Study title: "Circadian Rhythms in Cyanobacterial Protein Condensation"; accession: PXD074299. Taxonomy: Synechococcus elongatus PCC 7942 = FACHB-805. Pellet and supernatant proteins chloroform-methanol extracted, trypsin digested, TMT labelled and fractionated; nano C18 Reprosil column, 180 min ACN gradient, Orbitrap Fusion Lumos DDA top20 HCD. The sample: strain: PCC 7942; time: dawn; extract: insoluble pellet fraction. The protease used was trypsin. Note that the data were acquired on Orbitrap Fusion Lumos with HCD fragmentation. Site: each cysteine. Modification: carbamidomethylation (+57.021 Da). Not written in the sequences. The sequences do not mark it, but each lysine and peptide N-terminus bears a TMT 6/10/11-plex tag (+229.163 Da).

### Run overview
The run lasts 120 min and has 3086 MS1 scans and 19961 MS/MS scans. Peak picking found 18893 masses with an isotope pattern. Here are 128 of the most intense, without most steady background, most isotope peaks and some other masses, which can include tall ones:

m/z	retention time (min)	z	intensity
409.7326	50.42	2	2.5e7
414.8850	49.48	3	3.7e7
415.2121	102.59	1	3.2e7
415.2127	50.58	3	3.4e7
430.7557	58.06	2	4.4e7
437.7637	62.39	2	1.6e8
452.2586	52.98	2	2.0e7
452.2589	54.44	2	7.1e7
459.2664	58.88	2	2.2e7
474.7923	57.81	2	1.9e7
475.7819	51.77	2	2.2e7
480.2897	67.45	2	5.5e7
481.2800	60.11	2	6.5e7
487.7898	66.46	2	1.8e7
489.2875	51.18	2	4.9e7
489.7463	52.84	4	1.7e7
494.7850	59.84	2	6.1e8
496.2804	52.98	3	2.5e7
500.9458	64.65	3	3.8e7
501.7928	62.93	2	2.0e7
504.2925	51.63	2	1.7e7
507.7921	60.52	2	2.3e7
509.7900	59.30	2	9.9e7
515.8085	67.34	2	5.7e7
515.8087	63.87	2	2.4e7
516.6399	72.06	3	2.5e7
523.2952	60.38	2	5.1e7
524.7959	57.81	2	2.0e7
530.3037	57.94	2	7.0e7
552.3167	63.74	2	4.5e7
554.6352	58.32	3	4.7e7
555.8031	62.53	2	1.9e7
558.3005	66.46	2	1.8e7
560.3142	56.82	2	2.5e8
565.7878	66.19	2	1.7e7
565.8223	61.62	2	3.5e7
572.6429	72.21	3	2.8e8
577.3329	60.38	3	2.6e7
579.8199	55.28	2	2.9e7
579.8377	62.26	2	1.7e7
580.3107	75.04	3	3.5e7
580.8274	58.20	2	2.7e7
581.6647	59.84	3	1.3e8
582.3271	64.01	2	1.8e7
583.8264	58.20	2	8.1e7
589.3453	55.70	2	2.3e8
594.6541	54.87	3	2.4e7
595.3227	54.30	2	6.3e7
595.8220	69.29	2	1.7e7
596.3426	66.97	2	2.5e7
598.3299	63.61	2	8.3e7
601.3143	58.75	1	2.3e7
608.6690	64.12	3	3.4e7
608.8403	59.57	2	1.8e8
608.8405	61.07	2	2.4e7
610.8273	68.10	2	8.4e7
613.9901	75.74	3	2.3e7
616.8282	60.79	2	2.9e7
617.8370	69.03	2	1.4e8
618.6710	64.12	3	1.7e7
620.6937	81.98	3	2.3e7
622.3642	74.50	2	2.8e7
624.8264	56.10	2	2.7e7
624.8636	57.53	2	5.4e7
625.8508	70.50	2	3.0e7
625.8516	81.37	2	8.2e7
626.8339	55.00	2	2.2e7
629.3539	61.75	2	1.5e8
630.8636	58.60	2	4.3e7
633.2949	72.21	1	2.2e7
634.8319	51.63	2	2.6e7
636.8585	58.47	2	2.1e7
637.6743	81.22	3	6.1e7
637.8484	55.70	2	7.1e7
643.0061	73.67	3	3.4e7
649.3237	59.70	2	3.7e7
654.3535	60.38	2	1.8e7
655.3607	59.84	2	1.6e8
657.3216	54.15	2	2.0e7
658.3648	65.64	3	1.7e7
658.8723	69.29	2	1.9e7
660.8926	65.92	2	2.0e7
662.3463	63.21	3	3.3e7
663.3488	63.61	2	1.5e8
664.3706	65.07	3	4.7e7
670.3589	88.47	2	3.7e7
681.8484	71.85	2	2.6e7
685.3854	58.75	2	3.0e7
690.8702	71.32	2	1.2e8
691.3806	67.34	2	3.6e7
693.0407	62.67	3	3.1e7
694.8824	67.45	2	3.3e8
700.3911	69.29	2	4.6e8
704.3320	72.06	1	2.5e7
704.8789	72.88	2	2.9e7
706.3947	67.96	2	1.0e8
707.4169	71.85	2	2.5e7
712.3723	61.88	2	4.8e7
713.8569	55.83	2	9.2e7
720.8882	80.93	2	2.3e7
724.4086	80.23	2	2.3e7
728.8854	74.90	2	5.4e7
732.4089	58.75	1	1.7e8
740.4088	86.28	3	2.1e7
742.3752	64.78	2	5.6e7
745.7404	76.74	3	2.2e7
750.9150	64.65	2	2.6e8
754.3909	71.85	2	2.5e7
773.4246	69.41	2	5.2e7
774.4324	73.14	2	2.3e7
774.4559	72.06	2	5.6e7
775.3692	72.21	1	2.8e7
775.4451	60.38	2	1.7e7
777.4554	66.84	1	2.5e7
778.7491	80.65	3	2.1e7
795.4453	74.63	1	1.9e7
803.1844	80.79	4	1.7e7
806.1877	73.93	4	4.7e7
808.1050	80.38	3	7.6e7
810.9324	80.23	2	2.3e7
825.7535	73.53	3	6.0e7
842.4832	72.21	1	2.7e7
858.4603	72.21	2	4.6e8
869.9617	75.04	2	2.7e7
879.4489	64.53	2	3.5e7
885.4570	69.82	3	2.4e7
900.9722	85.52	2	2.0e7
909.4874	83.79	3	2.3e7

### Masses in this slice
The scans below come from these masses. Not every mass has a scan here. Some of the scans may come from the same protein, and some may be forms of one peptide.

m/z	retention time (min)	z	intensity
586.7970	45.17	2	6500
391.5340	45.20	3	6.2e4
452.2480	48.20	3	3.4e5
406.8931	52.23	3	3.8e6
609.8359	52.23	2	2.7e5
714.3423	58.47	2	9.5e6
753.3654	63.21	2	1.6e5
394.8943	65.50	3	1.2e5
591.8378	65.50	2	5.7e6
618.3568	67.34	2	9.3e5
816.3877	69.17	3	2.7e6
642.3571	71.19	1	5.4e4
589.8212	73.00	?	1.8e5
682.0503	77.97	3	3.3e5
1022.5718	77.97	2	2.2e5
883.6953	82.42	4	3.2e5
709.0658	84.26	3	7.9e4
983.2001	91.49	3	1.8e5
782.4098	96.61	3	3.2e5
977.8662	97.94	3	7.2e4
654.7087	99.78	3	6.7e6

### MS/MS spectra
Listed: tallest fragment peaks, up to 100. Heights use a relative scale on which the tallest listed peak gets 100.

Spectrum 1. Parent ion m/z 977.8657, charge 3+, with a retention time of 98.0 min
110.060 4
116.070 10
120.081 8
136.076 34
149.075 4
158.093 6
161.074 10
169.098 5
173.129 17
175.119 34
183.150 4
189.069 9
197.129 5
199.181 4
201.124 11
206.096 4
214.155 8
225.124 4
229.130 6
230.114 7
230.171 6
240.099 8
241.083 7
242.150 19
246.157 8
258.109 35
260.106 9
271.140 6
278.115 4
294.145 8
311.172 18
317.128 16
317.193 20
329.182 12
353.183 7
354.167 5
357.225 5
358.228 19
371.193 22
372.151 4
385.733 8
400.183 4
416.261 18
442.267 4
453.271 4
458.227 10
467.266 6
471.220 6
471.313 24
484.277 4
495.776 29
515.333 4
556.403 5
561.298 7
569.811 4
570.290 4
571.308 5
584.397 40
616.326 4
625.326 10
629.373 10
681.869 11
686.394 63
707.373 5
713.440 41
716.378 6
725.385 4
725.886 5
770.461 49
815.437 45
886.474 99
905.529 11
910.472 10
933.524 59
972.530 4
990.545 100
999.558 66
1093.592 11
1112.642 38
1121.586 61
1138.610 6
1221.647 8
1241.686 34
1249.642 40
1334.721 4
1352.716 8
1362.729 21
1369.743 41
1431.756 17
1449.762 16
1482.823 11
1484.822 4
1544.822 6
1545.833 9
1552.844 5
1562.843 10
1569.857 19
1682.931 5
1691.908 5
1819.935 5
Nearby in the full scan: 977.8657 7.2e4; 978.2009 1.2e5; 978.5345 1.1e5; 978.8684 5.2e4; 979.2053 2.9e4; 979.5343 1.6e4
Proposed peptides:
1. QLIEGYGMQLSIQELIAEGNVVAAR [high]
Peaks accounted for:
mz,ion
136.076,imm Y
158.093,y1-NH3
161.074,internal GM-CO
173.129,internal LS-CO
175.119,y1
189.069,internal GM
201.124,internal LS
214.155,internal QL-CO
229.130,y2-NH3
230.114,internal QE-CO
230.171,intact tag
240.099,internal QE-H2O
242.150,internal QL
246.157,y2
258.109,internal QE
260.106,internal MQ
271.140,internal GNV
278.115,internal GYG
311.172,internal QLS-H2O
317.128,internal GMQ
317.193,y3
329.182,internal QLS
353.183,internal IQE-H2O
358.228,b1
371.193,internal IQE
372.151,internal AEGN
400.183,internal EGNV
416.261,y4
442.267,internal QLSI
458.227,internal SIQE
471.313,b2
484.277,internal IQEL
515.333,y5
556.403,a3
584.397,b3
629.373,y6
686.394,y7
713.440,b4
770.461,b5
815.437,y8
886.474,y9
905.529,a6
933.524,b6
972.530,b7-H2O
990.545,b7
999.558,y10
1093.592,a8
1112.642,y11
1121.586,b8
1221.647,a9
1241.686,y12
1249.642,b9
1334.721,a10
1352.716,y13-NH3
1362.729,b10
1369.743,y13
1431.756,b11-H2O
1449.762,b11
1482.823,y14
1544.822,b12-H2O
1545.833,b12-H2O iso1
1552.844,y15-NH3
1562.843,b12
1569.857,y15
1682.931,y16
1819.935,b14

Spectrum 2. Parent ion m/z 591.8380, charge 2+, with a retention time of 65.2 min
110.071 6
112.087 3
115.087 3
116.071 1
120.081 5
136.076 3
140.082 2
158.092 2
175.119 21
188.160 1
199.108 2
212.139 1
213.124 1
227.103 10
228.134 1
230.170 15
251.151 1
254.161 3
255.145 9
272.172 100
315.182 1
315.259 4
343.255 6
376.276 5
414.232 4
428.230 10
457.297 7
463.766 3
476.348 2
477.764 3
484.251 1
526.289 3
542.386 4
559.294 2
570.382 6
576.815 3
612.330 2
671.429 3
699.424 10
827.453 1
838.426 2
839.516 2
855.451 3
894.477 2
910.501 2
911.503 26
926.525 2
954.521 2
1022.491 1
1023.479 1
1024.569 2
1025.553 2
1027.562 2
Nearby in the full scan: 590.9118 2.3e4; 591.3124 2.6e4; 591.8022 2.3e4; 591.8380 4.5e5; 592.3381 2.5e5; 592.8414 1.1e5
Proposed peptides:
1. LNLEPDPR [high]
Peaks accounted for:
mz,ion
112.087,imm R-NH3
158.092,y1-NH3
175.119,y1
199.108,internal EP-CO
227.103,internal EP
228.134,internal NL
230.170,intact tag
254.161,y2-H2O
255.145,y2-NH3
272.172,y2
315.259,a1
343.255,b1
457.297,b2
484.251,y4
542.386,a3
570.382,b3
671.429,a4
699.424,b4
894.477,b6-NH3
911.503,b6

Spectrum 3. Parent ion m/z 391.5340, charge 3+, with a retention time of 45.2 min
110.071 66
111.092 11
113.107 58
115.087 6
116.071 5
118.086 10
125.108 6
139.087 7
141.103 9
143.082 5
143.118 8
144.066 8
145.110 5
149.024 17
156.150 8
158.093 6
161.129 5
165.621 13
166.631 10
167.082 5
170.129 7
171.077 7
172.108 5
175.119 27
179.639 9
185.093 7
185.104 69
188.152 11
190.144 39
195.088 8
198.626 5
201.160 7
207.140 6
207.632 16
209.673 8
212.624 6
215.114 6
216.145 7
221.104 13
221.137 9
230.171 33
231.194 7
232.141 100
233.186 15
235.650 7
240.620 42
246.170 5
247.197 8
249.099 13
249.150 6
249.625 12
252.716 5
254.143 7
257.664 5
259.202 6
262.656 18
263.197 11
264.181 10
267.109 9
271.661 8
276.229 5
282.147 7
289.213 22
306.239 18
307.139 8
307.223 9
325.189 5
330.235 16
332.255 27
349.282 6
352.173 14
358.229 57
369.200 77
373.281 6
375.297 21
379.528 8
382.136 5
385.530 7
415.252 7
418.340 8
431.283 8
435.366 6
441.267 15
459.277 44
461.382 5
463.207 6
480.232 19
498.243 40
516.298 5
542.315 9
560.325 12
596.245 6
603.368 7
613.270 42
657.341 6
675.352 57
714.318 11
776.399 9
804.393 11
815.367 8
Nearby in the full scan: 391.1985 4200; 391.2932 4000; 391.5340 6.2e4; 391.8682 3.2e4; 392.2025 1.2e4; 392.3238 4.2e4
Proposed peptides:
1. QTTDEHGR [high]
Peaks accounted for:
mz,ion
110.071,imm H
158.093,y1-NH3
175.119,y1
185.104,y3++
195.088,internal HG
215.114,y2-NH3
230.171,intact tag
232.141,y2
240.620,y4-H2O++
249.099,internal EH-H2O
249.625,y4++
267.109,internal EH
307.139,y5++
330.235,a1
352.173,y3-NH3
358.229,b1
369.200,y3
382.136,internal DEH
385.530,parent-H2O+++
431.283,a2
441.267,b2-H2O
459.277,b2
480.232,y4-H2O
498.243,y4
542.315,b3-H2O
560.325,b3
596.245,y5-NH3
613.270,y5
657.341,b4-H2O
675.352,b4
714.318,y6
776.399,a5
804.393,b5
815.367,y7

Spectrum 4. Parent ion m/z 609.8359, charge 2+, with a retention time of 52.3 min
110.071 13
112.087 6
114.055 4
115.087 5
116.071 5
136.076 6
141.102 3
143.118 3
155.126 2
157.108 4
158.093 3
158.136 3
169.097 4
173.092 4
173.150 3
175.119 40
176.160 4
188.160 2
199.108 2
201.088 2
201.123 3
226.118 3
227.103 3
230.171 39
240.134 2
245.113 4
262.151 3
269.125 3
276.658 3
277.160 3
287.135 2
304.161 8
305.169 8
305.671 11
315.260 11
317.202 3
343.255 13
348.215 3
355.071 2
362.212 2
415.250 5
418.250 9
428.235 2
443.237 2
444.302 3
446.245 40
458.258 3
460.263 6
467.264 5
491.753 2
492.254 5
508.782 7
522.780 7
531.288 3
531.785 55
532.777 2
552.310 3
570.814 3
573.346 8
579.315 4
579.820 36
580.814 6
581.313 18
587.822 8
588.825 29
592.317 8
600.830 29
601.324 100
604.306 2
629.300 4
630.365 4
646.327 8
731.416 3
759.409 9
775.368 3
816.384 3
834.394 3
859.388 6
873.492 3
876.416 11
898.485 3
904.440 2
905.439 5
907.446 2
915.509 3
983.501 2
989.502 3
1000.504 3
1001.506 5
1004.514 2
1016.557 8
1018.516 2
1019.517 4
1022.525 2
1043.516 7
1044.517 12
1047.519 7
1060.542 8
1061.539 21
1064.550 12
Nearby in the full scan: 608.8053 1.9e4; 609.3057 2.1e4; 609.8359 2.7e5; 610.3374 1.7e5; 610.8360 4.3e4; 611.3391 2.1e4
Proposed peptides:
1. ITEGERER [high]
Peaks accounted for:
mz,ion
112.087,imm R-NH3
157.108,y1-H2O
158.093,y1-NH3
175.119,y1
230.171,intact tag
287.135,y2-NH3
304.161,y2
315.260,a1
343.255,b1
443.237,y3-NH3
444.302,b2
458.258,b6++
460.263,y3
522.780,b7++
573.346,b3
600.830,parent-H2O++
601.324,parent-NH3++
629.300,y5-NH3
630.365,b4
646.327,y5
731.416,a5
759.409,b5
775.368,y6
859.388,y7-NH3
876.416,y7
898.485,b6-NH3
915.509,b6

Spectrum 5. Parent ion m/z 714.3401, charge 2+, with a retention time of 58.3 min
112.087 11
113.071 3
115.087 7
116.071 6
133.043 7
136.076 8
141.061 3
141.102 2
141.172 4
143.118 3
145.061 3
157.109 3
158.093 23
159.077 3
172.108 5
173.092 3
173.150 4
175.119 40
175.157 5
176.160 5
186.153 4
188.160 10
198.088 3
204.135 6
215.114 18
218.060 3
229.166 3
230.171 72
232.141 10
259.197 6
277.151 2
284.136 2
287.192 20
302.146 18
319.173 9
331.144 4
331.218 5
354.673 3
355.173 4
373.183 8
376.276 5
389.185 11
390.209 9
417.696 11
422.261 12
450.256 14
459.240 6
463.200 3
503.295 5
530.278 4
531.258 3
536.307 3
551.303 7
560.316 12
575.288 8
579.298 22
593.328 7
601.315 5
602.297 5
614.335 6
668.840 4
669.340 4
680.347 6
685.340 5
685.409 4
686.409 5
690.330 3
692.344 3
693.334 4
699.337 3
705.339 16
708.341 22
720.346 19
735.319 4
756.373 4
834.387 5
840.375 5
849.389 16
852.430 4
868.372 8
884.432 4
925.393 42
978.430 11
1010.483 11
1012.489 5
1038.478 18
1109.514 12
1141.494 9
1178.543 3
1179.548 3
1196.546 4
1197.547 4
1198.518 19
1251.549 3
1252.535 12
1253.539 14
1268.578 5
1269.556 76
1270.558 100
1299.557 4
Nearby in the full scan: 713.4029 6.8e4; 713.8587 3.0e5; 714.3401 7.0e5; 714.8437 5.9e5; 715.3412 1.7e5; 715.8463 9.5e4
Proposed peptides:
1. GYEECGLASGR [high]
Peaks accounted for:
mz,ion
112.087,imm R-NH3
133.043,imm C(cam)
136.076,imm Y
145.061,internal SG
157.109,y1-H2O
158.093,y1-NH3
159.077,internal AS
175.119,y1
215.114,y2-NH3
218.060,internal CG
230.171,intact tag
232.141,y2
259.197,a1
287.192,b1
302.146,y3-NH3
319.173,y3
331.144,internal CGL
373.183,y4-NH3
390.209,y4
422.261,a2
450.256,b2
503.295,y5
551.303,a3
560.316,y6
579.298,b3
680.347,a4
690.330,b4-H2O
705.339,parent-H2O++
708.341,b4
720.346,y7
840.375,a5
849.389,y8
868.372,b5
925.393,b6
978.430,y9
1010.483,a7
1038.478,b7
1109.514,b8
1141.494,y10
1178.543,b9-H2O
1179.548,b9-H2O iso1
1196.546,b9
1197.547,b9 iso1

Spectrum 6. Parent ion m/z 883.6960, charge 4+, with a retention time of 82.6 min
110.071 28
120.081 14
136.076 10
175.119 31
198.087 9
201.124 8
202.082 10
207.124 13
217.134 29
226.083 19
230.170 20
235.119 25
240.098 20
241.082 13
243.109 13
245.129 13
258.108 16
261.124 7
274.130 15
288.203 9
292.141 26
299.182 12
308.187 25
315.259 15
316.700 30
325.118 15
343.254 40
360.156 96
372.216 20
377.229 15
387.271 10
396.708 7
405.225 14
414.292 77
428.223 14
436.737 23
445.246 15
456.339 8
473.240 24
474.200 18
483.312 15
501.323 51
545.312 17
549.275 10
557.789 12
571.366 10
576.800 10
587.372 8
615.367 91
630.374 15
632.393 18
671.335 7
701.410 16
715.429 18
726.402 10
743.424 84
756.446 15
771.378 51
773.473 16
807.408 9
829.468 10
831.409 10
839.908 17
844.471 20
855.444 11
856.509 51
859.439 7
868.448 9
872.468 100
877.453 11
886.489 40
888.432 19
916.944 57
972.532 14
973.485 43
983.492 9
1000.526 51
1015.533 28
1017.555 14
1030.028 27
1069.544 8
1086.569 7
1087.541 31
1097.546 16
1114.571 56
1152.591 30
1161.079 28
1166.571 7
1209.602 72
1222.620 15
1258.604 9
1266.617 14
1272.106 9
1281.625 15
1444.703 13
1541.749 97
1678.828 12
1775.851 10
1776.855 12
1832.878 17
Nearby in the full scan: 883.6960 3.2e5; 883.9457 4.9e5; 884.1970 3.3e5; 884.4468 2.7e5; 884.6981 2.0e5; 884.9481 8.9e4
Proposed peptides:
1. IASNQEQNPFDILGPHPYEHEGQAGWVIR [high]
Peaks accounted for:
mz,ion
110.071,imm H
120.081,imm F
136.076,imm Y
175.119,y1
202.082,internal SN
207.124,internal PH-CO
217.134,internal PF-CO
230.170,intact tag
235.119,internal PH
240.098,internal QE-H2O
243.109,internal NQ
245.129,internal PF
258.108,internal QE
261.124,internal PY
288.203,y2
292.141,internal GPH
315.259,a1
343.254,b1
360.156,internal PFD
387.271,y3
405.225,internal LGPH
414.292,b2
473.240,internal PFDI
474.200,internal NPFD
483.312,b3-H2O
501.323,b3
576.800,y10++
587.372,a4
615.367,b4
630.374,y5
701.410,y6
715.429,a5
726.402,b5-NH3
743.424,b5
771.378,y13++
829.468,y7
839.908,y14++
844.471,a6
855.444,b6-NH3
872.468,b6
886.489,y8
888.432,y15++
916.944,y16++
972.532,a7
973.485,y17++
983.492,b7-NH3
1000.526,b7
1015.533,y9
1030.028,y18++
1086.569,a8
1087.541,y19++
1097.546,b8-NH3
1114.571,b8
1152.591,y10
1161.079,y20++
1209.602,y21++
1266.617,y22++
1281.625,y11
1444.703,y12
1541.749,y13
1775.851,y15
1776.855,y15 iso1
1832.878,y16

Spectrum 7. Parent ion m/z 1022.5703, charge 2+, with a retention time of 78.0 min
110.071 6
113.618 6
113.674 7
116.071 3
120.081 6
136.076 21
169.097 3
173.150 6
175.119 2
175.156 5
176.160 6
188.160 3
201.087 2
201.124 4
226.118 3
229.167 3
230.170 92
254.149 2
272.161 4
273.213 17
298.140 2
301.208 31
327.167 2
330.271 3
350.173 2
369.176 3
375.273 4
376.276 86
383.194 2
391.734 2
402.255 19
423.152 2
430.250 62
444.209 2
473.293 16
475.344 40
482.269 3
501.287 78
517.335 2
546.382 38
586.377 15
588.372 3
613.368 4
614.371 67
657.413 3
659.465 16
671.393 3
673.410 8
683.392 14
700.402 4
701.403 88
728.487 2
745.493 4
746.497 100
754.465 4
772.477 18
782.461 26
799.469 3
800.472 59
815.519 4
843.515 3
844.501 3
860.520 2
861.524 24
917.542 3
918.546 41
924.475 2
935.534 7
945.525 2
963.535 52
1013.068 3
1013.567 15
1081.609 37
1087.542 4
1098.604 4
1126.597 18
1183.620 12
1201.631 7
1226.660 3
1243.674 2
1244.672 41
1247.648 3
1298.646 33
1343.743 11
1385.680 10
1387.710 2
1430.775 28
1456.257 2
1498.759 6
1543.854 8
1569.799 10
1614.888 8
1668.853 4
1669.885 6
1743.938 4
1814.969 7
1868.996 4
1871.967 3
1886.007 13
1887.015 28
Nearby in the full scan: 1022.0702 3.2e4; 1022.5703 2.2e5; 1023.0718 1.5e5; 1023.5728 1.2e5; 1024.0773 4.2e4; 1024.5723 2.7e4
Proposed peptides:
1. AEALSVYYGN(deam)SLAVK [high]
Peaks accounted for:
mz,ion
136.076,imm Y
201.087,internal EA
201.124,internal LS
230.170,intact tag
254.149,internal ALS-H2O
272.161,internal ALS
273.213,a1
301.208,b1
350.173,internal SVY
376.276,y1
402.255,a2
423.152,internal YGN(deam)S
430.250,b2
473.293,a3
475.344,y2
501.287,b3
546.382,y3
586.377,a4
614.371,b4
659.465,y4
673.410,a5
683.392,b5-H2O
701.403,b5
728.487,y5-H2O
746.497,y5
772.477,a6
782.461,b6-H2O
800.472,b6
843.515,y6-H2O
844.501,y6-NH3
861.524,y6
918.546,y7
935.534,a7
945.525,b7-H2O
963.535,b7
1013.567,parent-H2O++
1081.609,y8
1098.604,a8
1126.597,b8
1183.620,b9
1226.660,y9-H2O
1244.672,y9
1298.646,b10
1343.743,y10
1385.680,b11
1430.775,y11
1498.759,b12
1543.854,y12
1569.799,b13
1614.888,y13
1743.938,y14

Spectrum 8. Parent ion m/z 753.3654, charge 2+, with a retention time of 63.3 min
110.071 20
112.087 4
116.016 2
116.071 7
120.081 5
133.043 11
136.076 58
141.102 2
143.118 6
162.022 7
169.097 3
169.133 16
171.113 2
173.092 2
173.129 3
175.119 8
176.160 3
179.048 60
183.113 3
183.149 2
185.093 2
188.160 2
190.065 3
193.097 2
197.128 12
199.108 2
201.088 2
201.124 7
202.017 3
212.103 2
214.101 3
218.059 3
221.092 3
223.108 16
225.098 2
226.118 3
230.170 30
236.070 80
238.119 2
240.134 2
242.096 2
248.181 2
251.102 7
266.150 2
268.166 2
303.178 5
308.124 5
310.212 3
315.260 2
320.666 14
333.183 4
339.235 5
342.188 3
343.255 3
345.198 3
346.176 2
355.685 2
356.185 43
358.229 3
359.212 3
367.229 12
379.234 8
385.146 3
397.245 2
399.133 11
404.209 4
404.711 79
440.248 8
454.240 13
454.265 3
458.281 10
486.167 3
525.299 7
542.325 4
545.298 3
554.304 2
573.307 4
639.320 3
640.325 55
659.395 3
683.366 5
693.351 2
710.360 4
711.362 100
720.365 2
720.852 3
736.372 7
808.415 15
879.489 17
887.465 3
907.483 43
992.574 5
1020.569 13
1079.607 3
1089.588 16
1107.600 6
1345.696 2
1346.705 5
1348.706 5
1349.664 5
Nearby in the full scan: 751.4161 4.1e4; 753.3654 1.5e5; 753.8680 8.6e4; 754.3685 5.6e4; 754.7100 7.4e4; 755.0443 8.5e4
Proposed peptides:
1. HSADAPVLSYGC [high]
Peaks accounted for:
mz,ion
110.071,imm H
133.043,imm C(cam)
136.076,imm Y
141.102,internal AP-CO
169.097,internal AP
169.133,internal PV-CO
173.129,internal LS-CO
179.048,y1
183.113,internal LS-H2O
193.097,internal YG-CO
197.128,internal PV
201.124,internal LS
218.059,y2-H2O
221.092,internal YG
223.108,internal SY-CO
230.170,intact tag
236.070,y2
251.102,internal SY
268.166,internal APV
308.124,internal SYG
310.212,internal PVL
339.235,a1
367.229,b1
397.245,internal PVLS
399.133,y3
404.711,b6++
454.240,b7++
454.265,b2
486.167,y4
525.299,b3
545.298,b9-H2O++
554.304,b9++
640.325,b4
683.366,a5
693.351,b5-H2O
711.362,b5
808.415,b6
879.489,a7
907.483,b7
992.574,a8
1020.569,b8
1079.607,a9
1089.588,b9-H2O
1107.600,b9

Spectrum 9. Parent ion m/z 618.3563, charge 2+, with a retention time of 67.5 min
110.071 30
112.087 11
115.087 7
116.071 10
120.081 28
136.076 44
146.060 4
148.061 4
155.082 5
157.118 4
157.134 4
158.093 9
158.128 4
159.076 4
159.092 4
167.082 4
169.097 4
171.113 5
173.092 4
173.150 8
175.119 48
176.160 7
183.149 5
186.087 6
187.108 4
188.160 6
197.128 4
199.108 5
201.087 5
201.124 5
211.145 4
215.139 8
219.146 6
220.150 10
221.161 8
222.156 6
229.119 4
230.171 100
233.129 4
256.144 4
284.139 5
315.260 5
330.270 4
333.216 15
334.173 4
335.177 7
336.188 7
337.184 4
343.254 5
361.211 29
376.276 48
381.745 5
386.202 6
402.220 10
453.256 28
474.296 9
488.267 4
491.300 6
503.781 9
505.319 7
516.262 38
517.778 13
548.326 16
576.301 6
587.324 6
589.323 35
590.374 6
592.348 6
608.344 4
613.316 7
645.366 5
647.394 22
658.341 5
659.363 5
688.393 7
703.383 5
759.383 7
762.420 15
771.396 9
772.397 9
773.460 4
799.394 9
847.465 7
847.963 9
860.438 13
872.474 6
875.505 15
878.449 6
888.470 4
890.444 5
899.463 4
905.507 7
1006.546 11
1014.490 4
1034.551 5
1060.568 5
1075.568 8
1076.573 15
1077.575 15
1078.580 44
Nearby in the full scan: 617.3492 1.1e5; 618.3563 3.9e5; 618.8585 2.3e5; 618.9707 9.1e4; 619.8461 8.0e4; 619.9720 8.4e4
Proposed peptides:
1. MIDVGDK [high]
Peaks accounted for:
mz,ion
230.171,intact tag
333.216,a1
361.211,b1
376.276,y1
474.296,b2
491.300,y2
548.326,y3
589.323,b3
647.394,y4
688.393,b4
762.420,y5
860.438,b6
875.505,y6

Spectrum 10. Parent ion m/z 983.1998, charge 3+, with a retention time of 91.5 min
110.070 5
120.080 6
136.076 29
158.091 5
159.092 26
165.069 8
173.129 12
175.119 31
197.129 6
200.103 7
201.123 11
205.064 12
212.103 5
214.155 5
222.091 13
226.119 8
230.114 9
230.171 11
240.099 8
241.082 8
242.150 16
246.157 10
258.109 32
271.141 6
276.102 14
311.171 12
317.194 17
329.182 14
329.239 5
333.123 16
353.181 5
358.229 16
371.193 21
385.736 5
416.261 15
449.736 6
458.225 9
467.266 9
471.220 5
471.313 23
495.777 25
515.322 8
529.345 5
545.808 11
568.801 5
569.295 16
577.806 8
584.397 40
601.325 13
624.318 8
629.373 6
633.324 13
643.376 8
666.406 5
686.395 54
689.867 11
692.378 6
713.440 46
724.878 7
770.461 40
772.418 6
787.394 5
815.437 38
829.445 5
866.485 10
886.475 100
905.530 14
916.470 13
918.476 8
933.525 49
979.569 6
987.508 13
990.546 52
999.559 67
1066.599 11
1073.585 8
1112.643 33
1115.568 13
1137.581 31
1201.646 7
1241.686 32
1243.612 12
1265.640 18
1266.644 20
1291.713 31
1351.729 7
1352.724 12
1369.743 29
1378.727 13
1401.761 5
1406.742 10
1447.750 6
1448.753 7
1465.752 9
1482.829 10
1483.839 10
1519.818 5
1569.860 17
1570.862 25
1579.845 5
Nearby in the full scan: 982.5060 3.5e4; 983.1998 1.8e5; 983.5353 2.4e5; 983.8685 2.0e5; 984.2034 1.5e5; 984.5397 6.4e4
Against scan 1, this peptide measures about 16.00 Da heavier. Shared peaks include that scan's y8, y9, y10, y11, y12, y13, y14 and y15. Shifted by that mass: scan 1's b8 to 1137.581, b9 to 1265.640, b10 to 1378.727, b11 to 1465.752.
Proposed peptides:
1. QLIEGYGM(ox)QLSIQELIAEGNVVAAR [high]
Peaks accounted for:
mz,ion
136.076,imm Y
158.091,y1-NH3
173.129,internal LS-CO
175.119,y1
201.123,internal LS
205.064,internal GM(ox)
214.155,internal QL-CO
230.114,internal QE-CO
230.171,intact tag
240.099,internal QE-H2O
242.150,internal QL
246.157,y2
258.109,internal QE
271.141,internal GNV
276.102,internal M(ox)Q
311.171,internal QLS-H2O
317.194,y3
329.182,internal QLS
333.123,internal GM(ox)Q
353.181,internal IQE-H2O
358.229,b1
371.193,internal IQE
416.261,y4
458.225,internal SIQE
471.313,b2
584.397,b3
629.373,y6
686.395,y7
713.440,b4
770.461,b5
815.437,y8
886.475,y9
905.530,a6
933.525,b6
990.546,b7
999.559,y10
1073.585,b8-CH4SO
1112.643,y11
1137.581,b8
1201.646,b9-CH4SO
1241.686,y12
1265.640,b9
1266.644,b9 iso1
1351.729,y13-H2O
1352.724,y13-NH3
1369.743,y13
1378.727,b10
1401.761,b11-CH4SO
1447.750,b11-H2O
1448.753,b11-H2O iso1
1465.752,b11
1482.829,y14
1483.839,y14 iso1
1569.860,y15
1570.862,y15 iso1
Probable second peptide in the scan: VWQEGSAQQWLDPQSIAEHAGLLR, charge 3, m/z 983.51; its peaks: b2 515.322, y5 529.345, b3 643.376, y6 666.406, b4 772.418, b5 829.445, y8 866.485, b6 916.470, y9 979.569, b7 987.508, y10 1066.599, b8 1115.568, b9 1243.612, y12 1291.713, y13 1406.742, y14 1519.818

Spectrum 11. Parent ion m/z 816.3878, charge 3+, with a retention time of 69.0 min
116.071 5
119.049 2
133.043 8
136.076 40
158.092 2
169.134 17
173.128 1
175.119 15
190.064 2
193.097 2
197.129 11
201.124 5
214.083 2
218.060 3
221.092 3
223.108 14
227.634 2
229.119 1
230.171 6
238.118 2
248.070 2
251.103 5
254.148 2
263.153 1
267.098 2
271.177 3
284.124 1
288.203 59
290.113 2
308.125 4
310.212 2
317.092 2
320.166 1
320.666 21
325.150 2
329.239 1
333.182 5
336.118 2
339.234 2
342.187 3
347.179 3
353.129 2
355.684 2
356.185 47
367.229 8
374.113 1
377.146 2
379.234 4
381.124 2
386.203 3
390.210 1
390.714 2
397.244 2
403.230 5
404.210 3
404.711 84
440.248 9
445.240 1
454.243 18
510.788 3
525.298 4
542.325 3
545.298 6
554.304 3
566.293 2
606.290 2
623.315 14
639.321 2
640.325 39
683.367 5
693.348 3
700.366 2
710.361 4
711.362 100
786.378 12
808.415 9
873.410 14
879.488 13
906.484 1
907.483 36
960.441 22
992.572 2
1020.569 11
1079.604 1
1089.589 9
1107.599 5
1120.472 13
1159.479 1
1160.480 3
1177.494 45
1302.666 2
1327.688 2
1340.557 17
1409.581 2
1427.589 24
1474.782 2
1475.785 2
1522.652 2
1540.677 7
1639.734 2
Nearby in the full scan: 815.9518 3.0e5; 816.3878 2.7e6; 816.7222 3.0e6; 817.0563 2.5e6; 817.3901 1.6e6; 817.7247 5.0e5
Compared with scan 8, the neutral mass is about 941.43 Da heavier. The peaks in common include scan 8's b5, b6, b6++, b7, b7++, b8, b9 and b9++. Shifted by that mass: scan 8's y1 to 1120.472 (y9 here), y2 to 1177.494 (y10 here), y3 to 1340.557 (y11 here), y4 to 1427.589 (y12 here).
Proposed peptides:
1. HSADAPVLSYGCSSYGYDLR [high]
Peaks accounted for:
mz,ion
133.043,imm C(cam)
136.076,imm Y
158.092,y1-NH3
169.134,internal PV-CO
173.128,internal LS-CO
175.119,y1
190.064,internal GC-CO
193.097,internal YG-CO
197.129,internal PV
201.124,internal LS
218.060,internal GC
221.092,internal YG
223.108,internal SY-CO
227.634,b2++
229.119,internal DL
230.171,intact tag
248.070,internal CS
251.103,internal SY
254.148,b3-H2O++
263.153,b3++
271.177,y2-NH3
284.124,internal DAP
288.203,y2
290.113,internal SYG-H2O
308.125,internal SYG
310.212,internal PVL
320.666,b4++
336.118,internal GYD
339.234,a1
347.179,b5-H2O++
356.185,b5++
367.229,b1
381.124,internal YGC
386.203,y3-NH3
397.244,internal PVLS
403.230,y3
404.711,b6++
445.240,b7-H2O++
454.243,b7++
510.788,b8++
525.298,b3
545.298,b9-H2O++
554.304,b9++
566.293,y4
606.290,y5-NH3
623.315,y5
640.325,b4
683.367,a5
693.348,b5-H2O
711.362,b5
786.378,y6
808.415,b6
873.410,y7
879.488,a7
907.483,b7
960.441,y8
992.572,a8
1020.569,b8
1079.604,a9
1089.589,b9-H2O
1107.599,b9
1120.472,y9
1159.479,y10-H2O
1177.494,y10
1327.688,b11
1340.557,y11
1409.581,y12-H2O
1427.589,y12
1522.652,y13-H2O
1540.677,y13
1639.734,y14

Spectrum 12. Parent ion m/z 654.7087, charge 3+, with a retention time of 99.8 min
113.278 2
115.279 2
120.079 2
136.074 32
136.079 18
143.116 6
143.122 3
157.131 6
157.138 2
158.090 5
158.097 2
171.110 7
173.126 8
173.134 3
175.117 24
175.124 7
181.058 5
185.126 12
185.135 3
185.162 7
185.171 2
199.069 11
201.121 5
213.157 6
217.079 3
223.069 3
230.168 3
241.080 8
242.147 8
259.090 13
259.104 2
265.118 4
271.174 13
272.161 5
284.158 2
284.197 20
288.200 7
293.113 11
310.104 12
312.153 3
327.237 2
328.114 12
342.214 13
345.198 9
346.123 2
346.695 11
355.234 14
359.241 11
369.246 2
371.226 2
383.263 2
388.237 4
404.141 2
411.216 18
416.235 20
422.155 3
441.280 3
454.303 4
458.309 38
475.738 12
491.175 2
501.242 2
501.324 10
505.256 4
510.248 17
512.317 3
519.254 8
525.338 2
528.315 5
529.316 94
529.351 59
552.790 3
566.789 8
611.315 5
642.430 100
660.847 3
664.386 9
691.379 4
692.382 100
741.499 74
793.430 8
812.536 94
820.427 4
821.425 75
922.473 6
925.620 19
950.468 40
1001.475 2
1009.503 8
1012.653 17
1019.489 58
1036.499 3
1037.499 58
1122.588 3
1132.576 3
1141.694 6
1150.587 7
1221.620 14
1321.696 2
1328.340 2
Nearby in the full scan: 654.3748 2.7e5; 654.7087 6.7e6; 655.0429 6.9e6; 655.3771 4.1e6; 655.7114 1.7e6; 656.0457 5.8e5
Proposed peptides:
1. DALYEESLAVIAVALR [high]
Peaks accounted for:
mz,ion
136.074,imm Y
143.116,internal AV-CO
157.131,internal AL-CO
158.090,y1-NH3
171.110,internal AV
173.126,internal SL-CO
175.117,y1
185.126,internal AL
185.162,internal VI-CO
199.069,internal ES-H2O
201.121,internal SL
213.157,internal VI
217.079,internal ES
230.168,intact tag
241.080,internal EE-H2O
242.147,internal AVA
259.090,internal EE
265.118,internal YE-CO
271.174,y2-NH3
272.161,internal SLA
284.197,internal LAV
288.200,y2
293.113,internal YE
328.114,internal EES-H2O
342.214,y3-NH3
345.198,b1
346.123,internal EES
355.234,internal AVIA
359.241,y3
371.226,internal SLAV
383.263,internal VIAV
388.237,a2
404.141,internal YEE-H2O
416.235,b2
422.155,internal YEE
441.280,y4-NH3
458.309,y4
501.324,a3
512.317,y5-NH3
529.316,b3
529.351,y5
642.430,y6
664.386,a4
692.382,b4
741.499,y7
793.430,a5
812.536,y8
821.425,b5
922.473,a6
925.620,y9
950.468,b6
1009.503,a7
1012.653,y10
1019.489,b7-H2O
1037.499,b7
1122.588,a8
1132.576,b8-H2O
1141.694,y11
1150.587,b8
1221.620,b9

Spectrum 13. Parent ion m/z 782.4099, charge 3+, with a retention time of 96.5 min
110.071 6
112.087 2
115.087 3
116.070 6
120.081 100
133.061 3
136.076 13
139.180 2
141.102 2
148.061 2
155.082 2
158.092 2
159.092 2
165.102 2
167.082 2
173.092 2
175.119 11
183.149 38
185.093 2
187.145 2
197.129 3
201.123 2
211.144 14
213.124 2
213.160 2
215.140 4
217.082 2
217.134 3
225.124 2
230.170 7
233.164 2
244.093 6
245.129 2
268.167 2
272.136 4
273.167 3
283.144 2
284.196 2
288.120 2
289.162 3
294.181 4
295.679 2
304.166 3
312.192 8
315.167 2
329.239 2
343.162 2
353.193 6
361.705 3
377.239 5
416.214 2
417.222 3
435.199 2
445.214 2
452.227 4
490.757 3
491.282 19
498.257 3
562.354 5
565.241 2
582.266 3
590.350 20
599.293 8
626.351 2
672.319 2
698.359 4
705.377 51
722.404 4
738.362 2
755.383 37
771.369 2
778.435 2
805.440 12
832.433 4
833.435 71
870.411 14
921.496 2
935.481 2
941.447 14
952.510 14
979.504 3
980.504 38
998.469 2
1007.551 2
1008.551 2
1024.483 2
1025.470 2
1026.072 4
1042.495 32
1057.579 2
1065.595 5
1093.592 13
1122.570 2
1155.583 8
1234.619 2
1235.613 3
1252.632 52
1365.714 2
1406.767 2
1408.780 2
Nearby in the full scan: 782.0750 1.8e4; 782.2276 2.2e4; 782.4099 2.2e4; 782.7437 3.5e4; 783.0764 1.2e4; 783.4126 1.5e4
Proposed peptides:
1. FNVDQFLPITAN(deam)GVFYNR [high]
Peaks accounted for:
mz,ion
112.087,imm R-NH3
120.081,imm F
136.076,imm Y
155.082,internal TA-H2O
158.092,y1-NH3
173.092,internal TA
175.119,y1
183.149,internal LP-CO
187.145,internal IT-CO
197.129,internal IT-H2O
211.144,internal LP
215.140,internal IT
230.170,intact tag
244.093,internal DQ
272.136,y2-NH3
288.120,internal TAN(deam)
289.162,y2
294.181,internal PIT-H2O
304.166,internal GVF
312.192,internal PIT
343.162,internal VDQ
377.239,b1
435.199,y3-NH3
452.227,y3
491.282,b2
498.257,internal PITAN(deam)
562.354,a3
582.266,y4-NH3
590.350,b3
599.293,y4
698.359,y5
705.377,b4
738.362,y6-NH3
755.383,y6
805.440,a5
833.435,b5
870.411,y7
941.447,y8
952.510,a6
980.504,b6
1024.483,y9-H2O
1025.470,y9-NH3
1042.495,y9
1065.595,a7
1093.592,b7
1155.583,y10
1234.619,y11-H2O
1235.613,y11-NH3
1252.632,y11
1365.714,y12

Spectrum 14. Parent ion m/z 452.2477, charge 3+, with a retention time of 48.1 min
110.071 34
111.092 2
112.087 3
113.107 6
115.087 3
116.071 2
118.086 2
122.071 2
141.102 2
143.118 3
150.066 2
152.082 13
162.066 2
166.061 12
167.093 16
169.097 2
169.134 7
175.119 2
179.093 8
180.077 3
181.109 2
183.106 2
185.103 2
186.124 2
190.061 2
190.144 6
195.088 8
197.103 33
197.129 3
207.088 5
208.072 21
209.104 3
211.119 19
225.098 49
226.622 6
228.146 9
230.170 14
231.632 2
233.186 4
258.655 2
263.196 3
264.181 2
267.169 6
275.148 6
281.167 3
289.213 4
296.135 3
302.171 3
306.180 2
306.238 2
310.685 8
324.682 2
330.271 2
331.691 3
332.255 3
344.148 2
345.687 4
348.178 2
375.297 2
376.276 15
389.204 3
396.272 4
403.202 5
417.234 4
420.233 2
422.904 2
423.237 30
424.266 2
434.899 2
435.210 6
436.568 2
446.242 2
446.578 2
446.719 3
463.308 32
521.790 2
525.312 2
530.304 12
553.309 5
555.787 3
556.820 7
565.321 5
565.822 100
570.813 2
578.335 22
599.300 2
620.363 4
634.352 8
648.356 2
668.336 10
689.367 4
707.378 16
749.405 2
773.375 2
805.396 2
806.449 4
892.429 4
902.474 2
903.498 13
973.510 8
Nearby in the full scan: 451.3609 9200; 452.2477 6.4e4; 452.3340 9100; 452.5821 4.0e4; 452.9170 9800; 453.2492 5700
Proposed peptides:
1. M(ox)SVEEASK [fairly high]
Peaks accounted for:
mz,ion
230.170,intact tag
376.276,y1
446.242,y6++
446.578,parent-NH3+++
463.308,y2
892.429,b6

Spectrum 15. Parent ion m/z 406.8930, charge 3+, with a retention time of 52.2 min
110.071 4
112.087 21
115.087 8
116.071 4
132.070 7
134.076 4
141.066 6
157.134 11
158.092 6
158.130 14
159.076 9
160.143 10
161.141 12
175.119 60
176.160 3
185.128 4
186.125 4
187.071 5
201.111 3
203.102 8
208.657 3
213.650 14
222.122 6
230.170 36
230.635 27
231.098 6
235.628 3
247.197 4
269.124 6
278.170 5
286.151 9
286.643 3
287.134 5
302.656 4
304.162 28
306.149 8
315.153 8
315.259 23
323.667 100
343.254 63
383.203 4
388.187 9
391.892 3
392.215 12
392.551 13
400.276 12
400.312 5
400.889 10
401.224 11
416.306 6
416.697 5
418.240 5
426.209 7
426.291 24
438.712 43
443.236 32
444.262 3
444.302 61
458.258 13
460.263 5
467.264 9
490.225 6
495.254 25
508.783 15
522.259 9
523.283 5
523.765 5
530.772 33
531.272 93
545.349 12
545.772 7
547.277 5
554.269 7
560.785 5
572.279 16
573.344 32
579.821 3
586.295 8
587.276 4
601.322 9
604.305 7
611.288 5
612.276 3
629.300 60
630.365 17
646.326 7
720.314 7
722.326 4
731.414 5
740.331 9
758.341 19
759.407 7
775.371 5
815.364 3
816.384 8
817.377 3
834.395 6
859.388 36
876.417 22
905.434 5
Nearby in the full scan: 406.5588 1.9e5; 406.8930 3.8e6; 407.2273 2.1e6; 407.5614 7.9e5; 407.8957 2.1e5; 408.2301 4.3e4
The same neutral mass as scan 4, at another charge and at about the same time. Recurring here: that scan's b5, b6++, y1, y2, y3, y5, y6 and y7.
Proposed peptides:
1. ITEGERER [high]
Peaks accounted for:
mz,ion
112.087,imm R-NH3
158.092,y1-NH3
159.076,internal EG-CO
175.119,y1
187.071,internal EG
203.102,internal TE-CO
222.122,y3-NH3++
230.170,intact tag
230.635,y3++
231.098,internal TE
286.151,y2-H2O
286.643,y4-NH3++
287.134,y2-NH3
304.162,y2
315.153,y5-NH3++
315.259,a1
323.667,y5++
343.254,b1
388.187,y6++
400.889,parent-H2O+++
401.224,parent-H2O+++ iso1
416.306,a2
426.291,b2-H2O
438.712,y7++
443.236,y3-NH3
444.302,b2
458.258,b6++
460.263,y3
545.349,a3
572.279,y4-NH3
573.344,b3
629.300,y5-NH3
630.365,b4
646.326,y5
731.414,a5
758.341,y6-NH3
759.407,b5
775.371,y6
859.388,y7-NH3
876.417,y7

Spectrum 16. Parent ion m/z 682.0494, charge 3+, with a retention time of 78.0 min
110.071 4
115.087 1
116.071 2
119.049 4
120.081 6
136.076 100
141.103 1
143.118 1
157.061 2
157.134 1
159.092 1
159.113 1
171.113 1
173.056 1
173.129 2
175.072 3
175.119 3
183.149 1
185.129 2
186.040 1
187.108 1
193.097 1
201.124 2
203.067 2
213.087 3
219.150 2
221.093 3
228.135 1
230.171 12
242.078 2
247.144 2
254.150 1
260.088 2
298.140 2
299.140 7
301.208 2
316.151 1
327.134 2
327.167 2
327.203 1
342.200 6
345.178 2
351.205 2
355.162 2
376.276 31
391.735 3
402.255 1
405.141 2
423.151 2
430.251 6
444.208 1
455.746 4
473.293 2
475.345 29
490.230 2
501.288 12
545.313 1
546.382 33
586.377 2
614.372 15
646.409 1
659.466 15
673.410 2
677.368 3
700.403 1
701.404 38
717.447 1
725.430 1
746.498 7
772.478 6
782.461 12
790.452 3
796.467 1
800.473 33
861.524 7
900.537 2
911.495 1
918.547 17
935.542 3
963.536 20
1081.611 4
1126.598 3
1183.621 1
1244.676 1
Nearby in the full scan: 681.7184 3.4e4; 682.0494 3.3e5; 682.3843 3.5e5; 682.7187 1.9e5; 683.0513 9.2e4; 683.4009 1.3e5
The same neutral mass as scan 7, in a different charge state and at about the same time. The peaks in common include scan 7's y2, y3, y4, y5, y6, y7, y8 and y9.
Proposed peptides:
1. AEALSVYYGN(deam)SLAVK [high]
Peaks accounted for:
mz,ion
136.076,imm Y
143.118,internal AV-CO
157.134,internal AL-CO
159.113,internal SV-CO
171.113,internal AV
173.056,internal GN(deam)
173.129,internal LS-CO
175.072,internal N(deam)S-CO
185.129,internal AL
187.108,internal SV
193.097,internal YG-CO
201.124,internal LS
203.067,internal N(deam)S
221.093,internal YG
230.171,intact tag
242.078,internal GN(deam)S-H2O
260.088,internal GN(deam)S
298.140,internal N(deam)SL-H2O
299.140,internal YY-CO
301.208,b1
316.151,internal N(deam)SL
327.134,internal YY
376.276,y1
402.255,a2
423.151,internal YGN(deam)S
430.251,b2
473.293,a3
475.345,y2
501.288,b3
546.382,y3
586.377,a4
614.372,b4
659.466,y4
673.410,a5
701.404,b5
746.498,y5
772.478,a6
782.461,b6-H2O
800.473,b6
861.524,y6
900.537,y7-H2O
918.547,y7
935.542,a7
963.536,b7
1081.611,y8
1126.598,b8
1183.621,b9
1244.676,y9

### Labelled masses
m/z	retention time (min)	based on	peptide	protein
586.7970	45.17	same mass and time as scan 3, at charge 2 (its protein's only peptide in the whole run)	QTTDEHGR	PRC-barrel domain-containing protein (Q31SD5) (rests on one peptide)
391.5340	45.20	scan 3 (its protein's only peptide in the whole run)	QTTDEHGR	PRC-barrel domain-containing protein (Q31SD5) (rests on one peptide)
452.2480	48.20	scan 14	M(ox)SVEEASK	Ester cyclase (Q31QW3)
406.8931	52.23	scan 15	ITEGERER	glgB
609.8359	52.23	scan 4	ITEGERER	glgB
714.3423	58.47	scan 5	GYEECGLASGR	Outer envelope membrane protein (Q31PR1)
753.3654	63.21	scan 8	HSADAPVLSYGC	Deoxycytidine triphosphate deaminase (Q31LY9)
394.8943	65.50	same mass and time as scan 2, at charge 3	LNLEPDPR	Outer envelope membrane protein (Q31PR1)
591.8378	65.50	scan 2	LNLEPDPR	Outer envelope membrane protein (Q31PR1)
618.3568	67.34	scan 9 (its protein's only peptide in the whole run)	MIDVGDK	moaCB (rests on one peptide)
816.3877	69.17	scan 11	HSADAPVLSYGCSSYGYDLR	Deoxycytidine triphosphate deaminase (Q31LY9)
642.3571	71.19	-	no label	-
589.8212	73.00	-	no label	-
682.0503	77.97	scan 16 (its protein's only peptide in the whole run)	AEALSVYYGN(deam)SLAVK	pstB (rests on one peptide)
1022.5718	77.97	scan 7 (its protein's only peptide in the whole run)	AEALSVYYGN(deam)SLAVK	pstB (rests on one peptide)
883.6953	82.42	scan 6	IASNQEQNPFDILGPHPYEHEGQAGWVIR	glgB
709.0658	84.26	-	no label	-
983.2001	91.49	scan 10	QLIEGYGM(ox)QLSIQELIAEGNVVAAR	Ester cyclase (Q31QW3)
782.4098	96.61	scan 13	FNVDQFLPITAN(deam)GVFYNR	Outer envelope membrane protein (Q31PR1)
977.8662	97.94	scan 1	QLIEGYGMQLSIQELIAEGNVVAAR	Ester cyclase (Q31QW3)
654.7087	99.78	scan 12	DALYEESLAVIAVALR	opcA

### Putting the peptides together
- Scans 1, 10 and 14: 2 peptides of Ester cyclase (Synpcc7942_0524, Q31QW3). These scans cover residues 1-8 and 54-78 of its 135 residues.
- Scans 2, 5 and 13: 3 peptides of Outer envelope membrane protein (Synpcc7942_0928, Q31PR1). These scans cover residues 337-344, 543-560 and 623-633 of its 721 residues.
- Scans 4, 6 and 15: 2 peptides of 1,4-alpha-glucan branching enzyme GlgB (glgB, P16954). These scans cover residues 20-48 and 95-102 of its 774 residues.
- Scans 8 and 11: 2 peptides of Deoxycytidine triphosphate deaminase (Synpcc7942_1900, Q31LY9). These scans cover residues 27-46 of its 193 residues.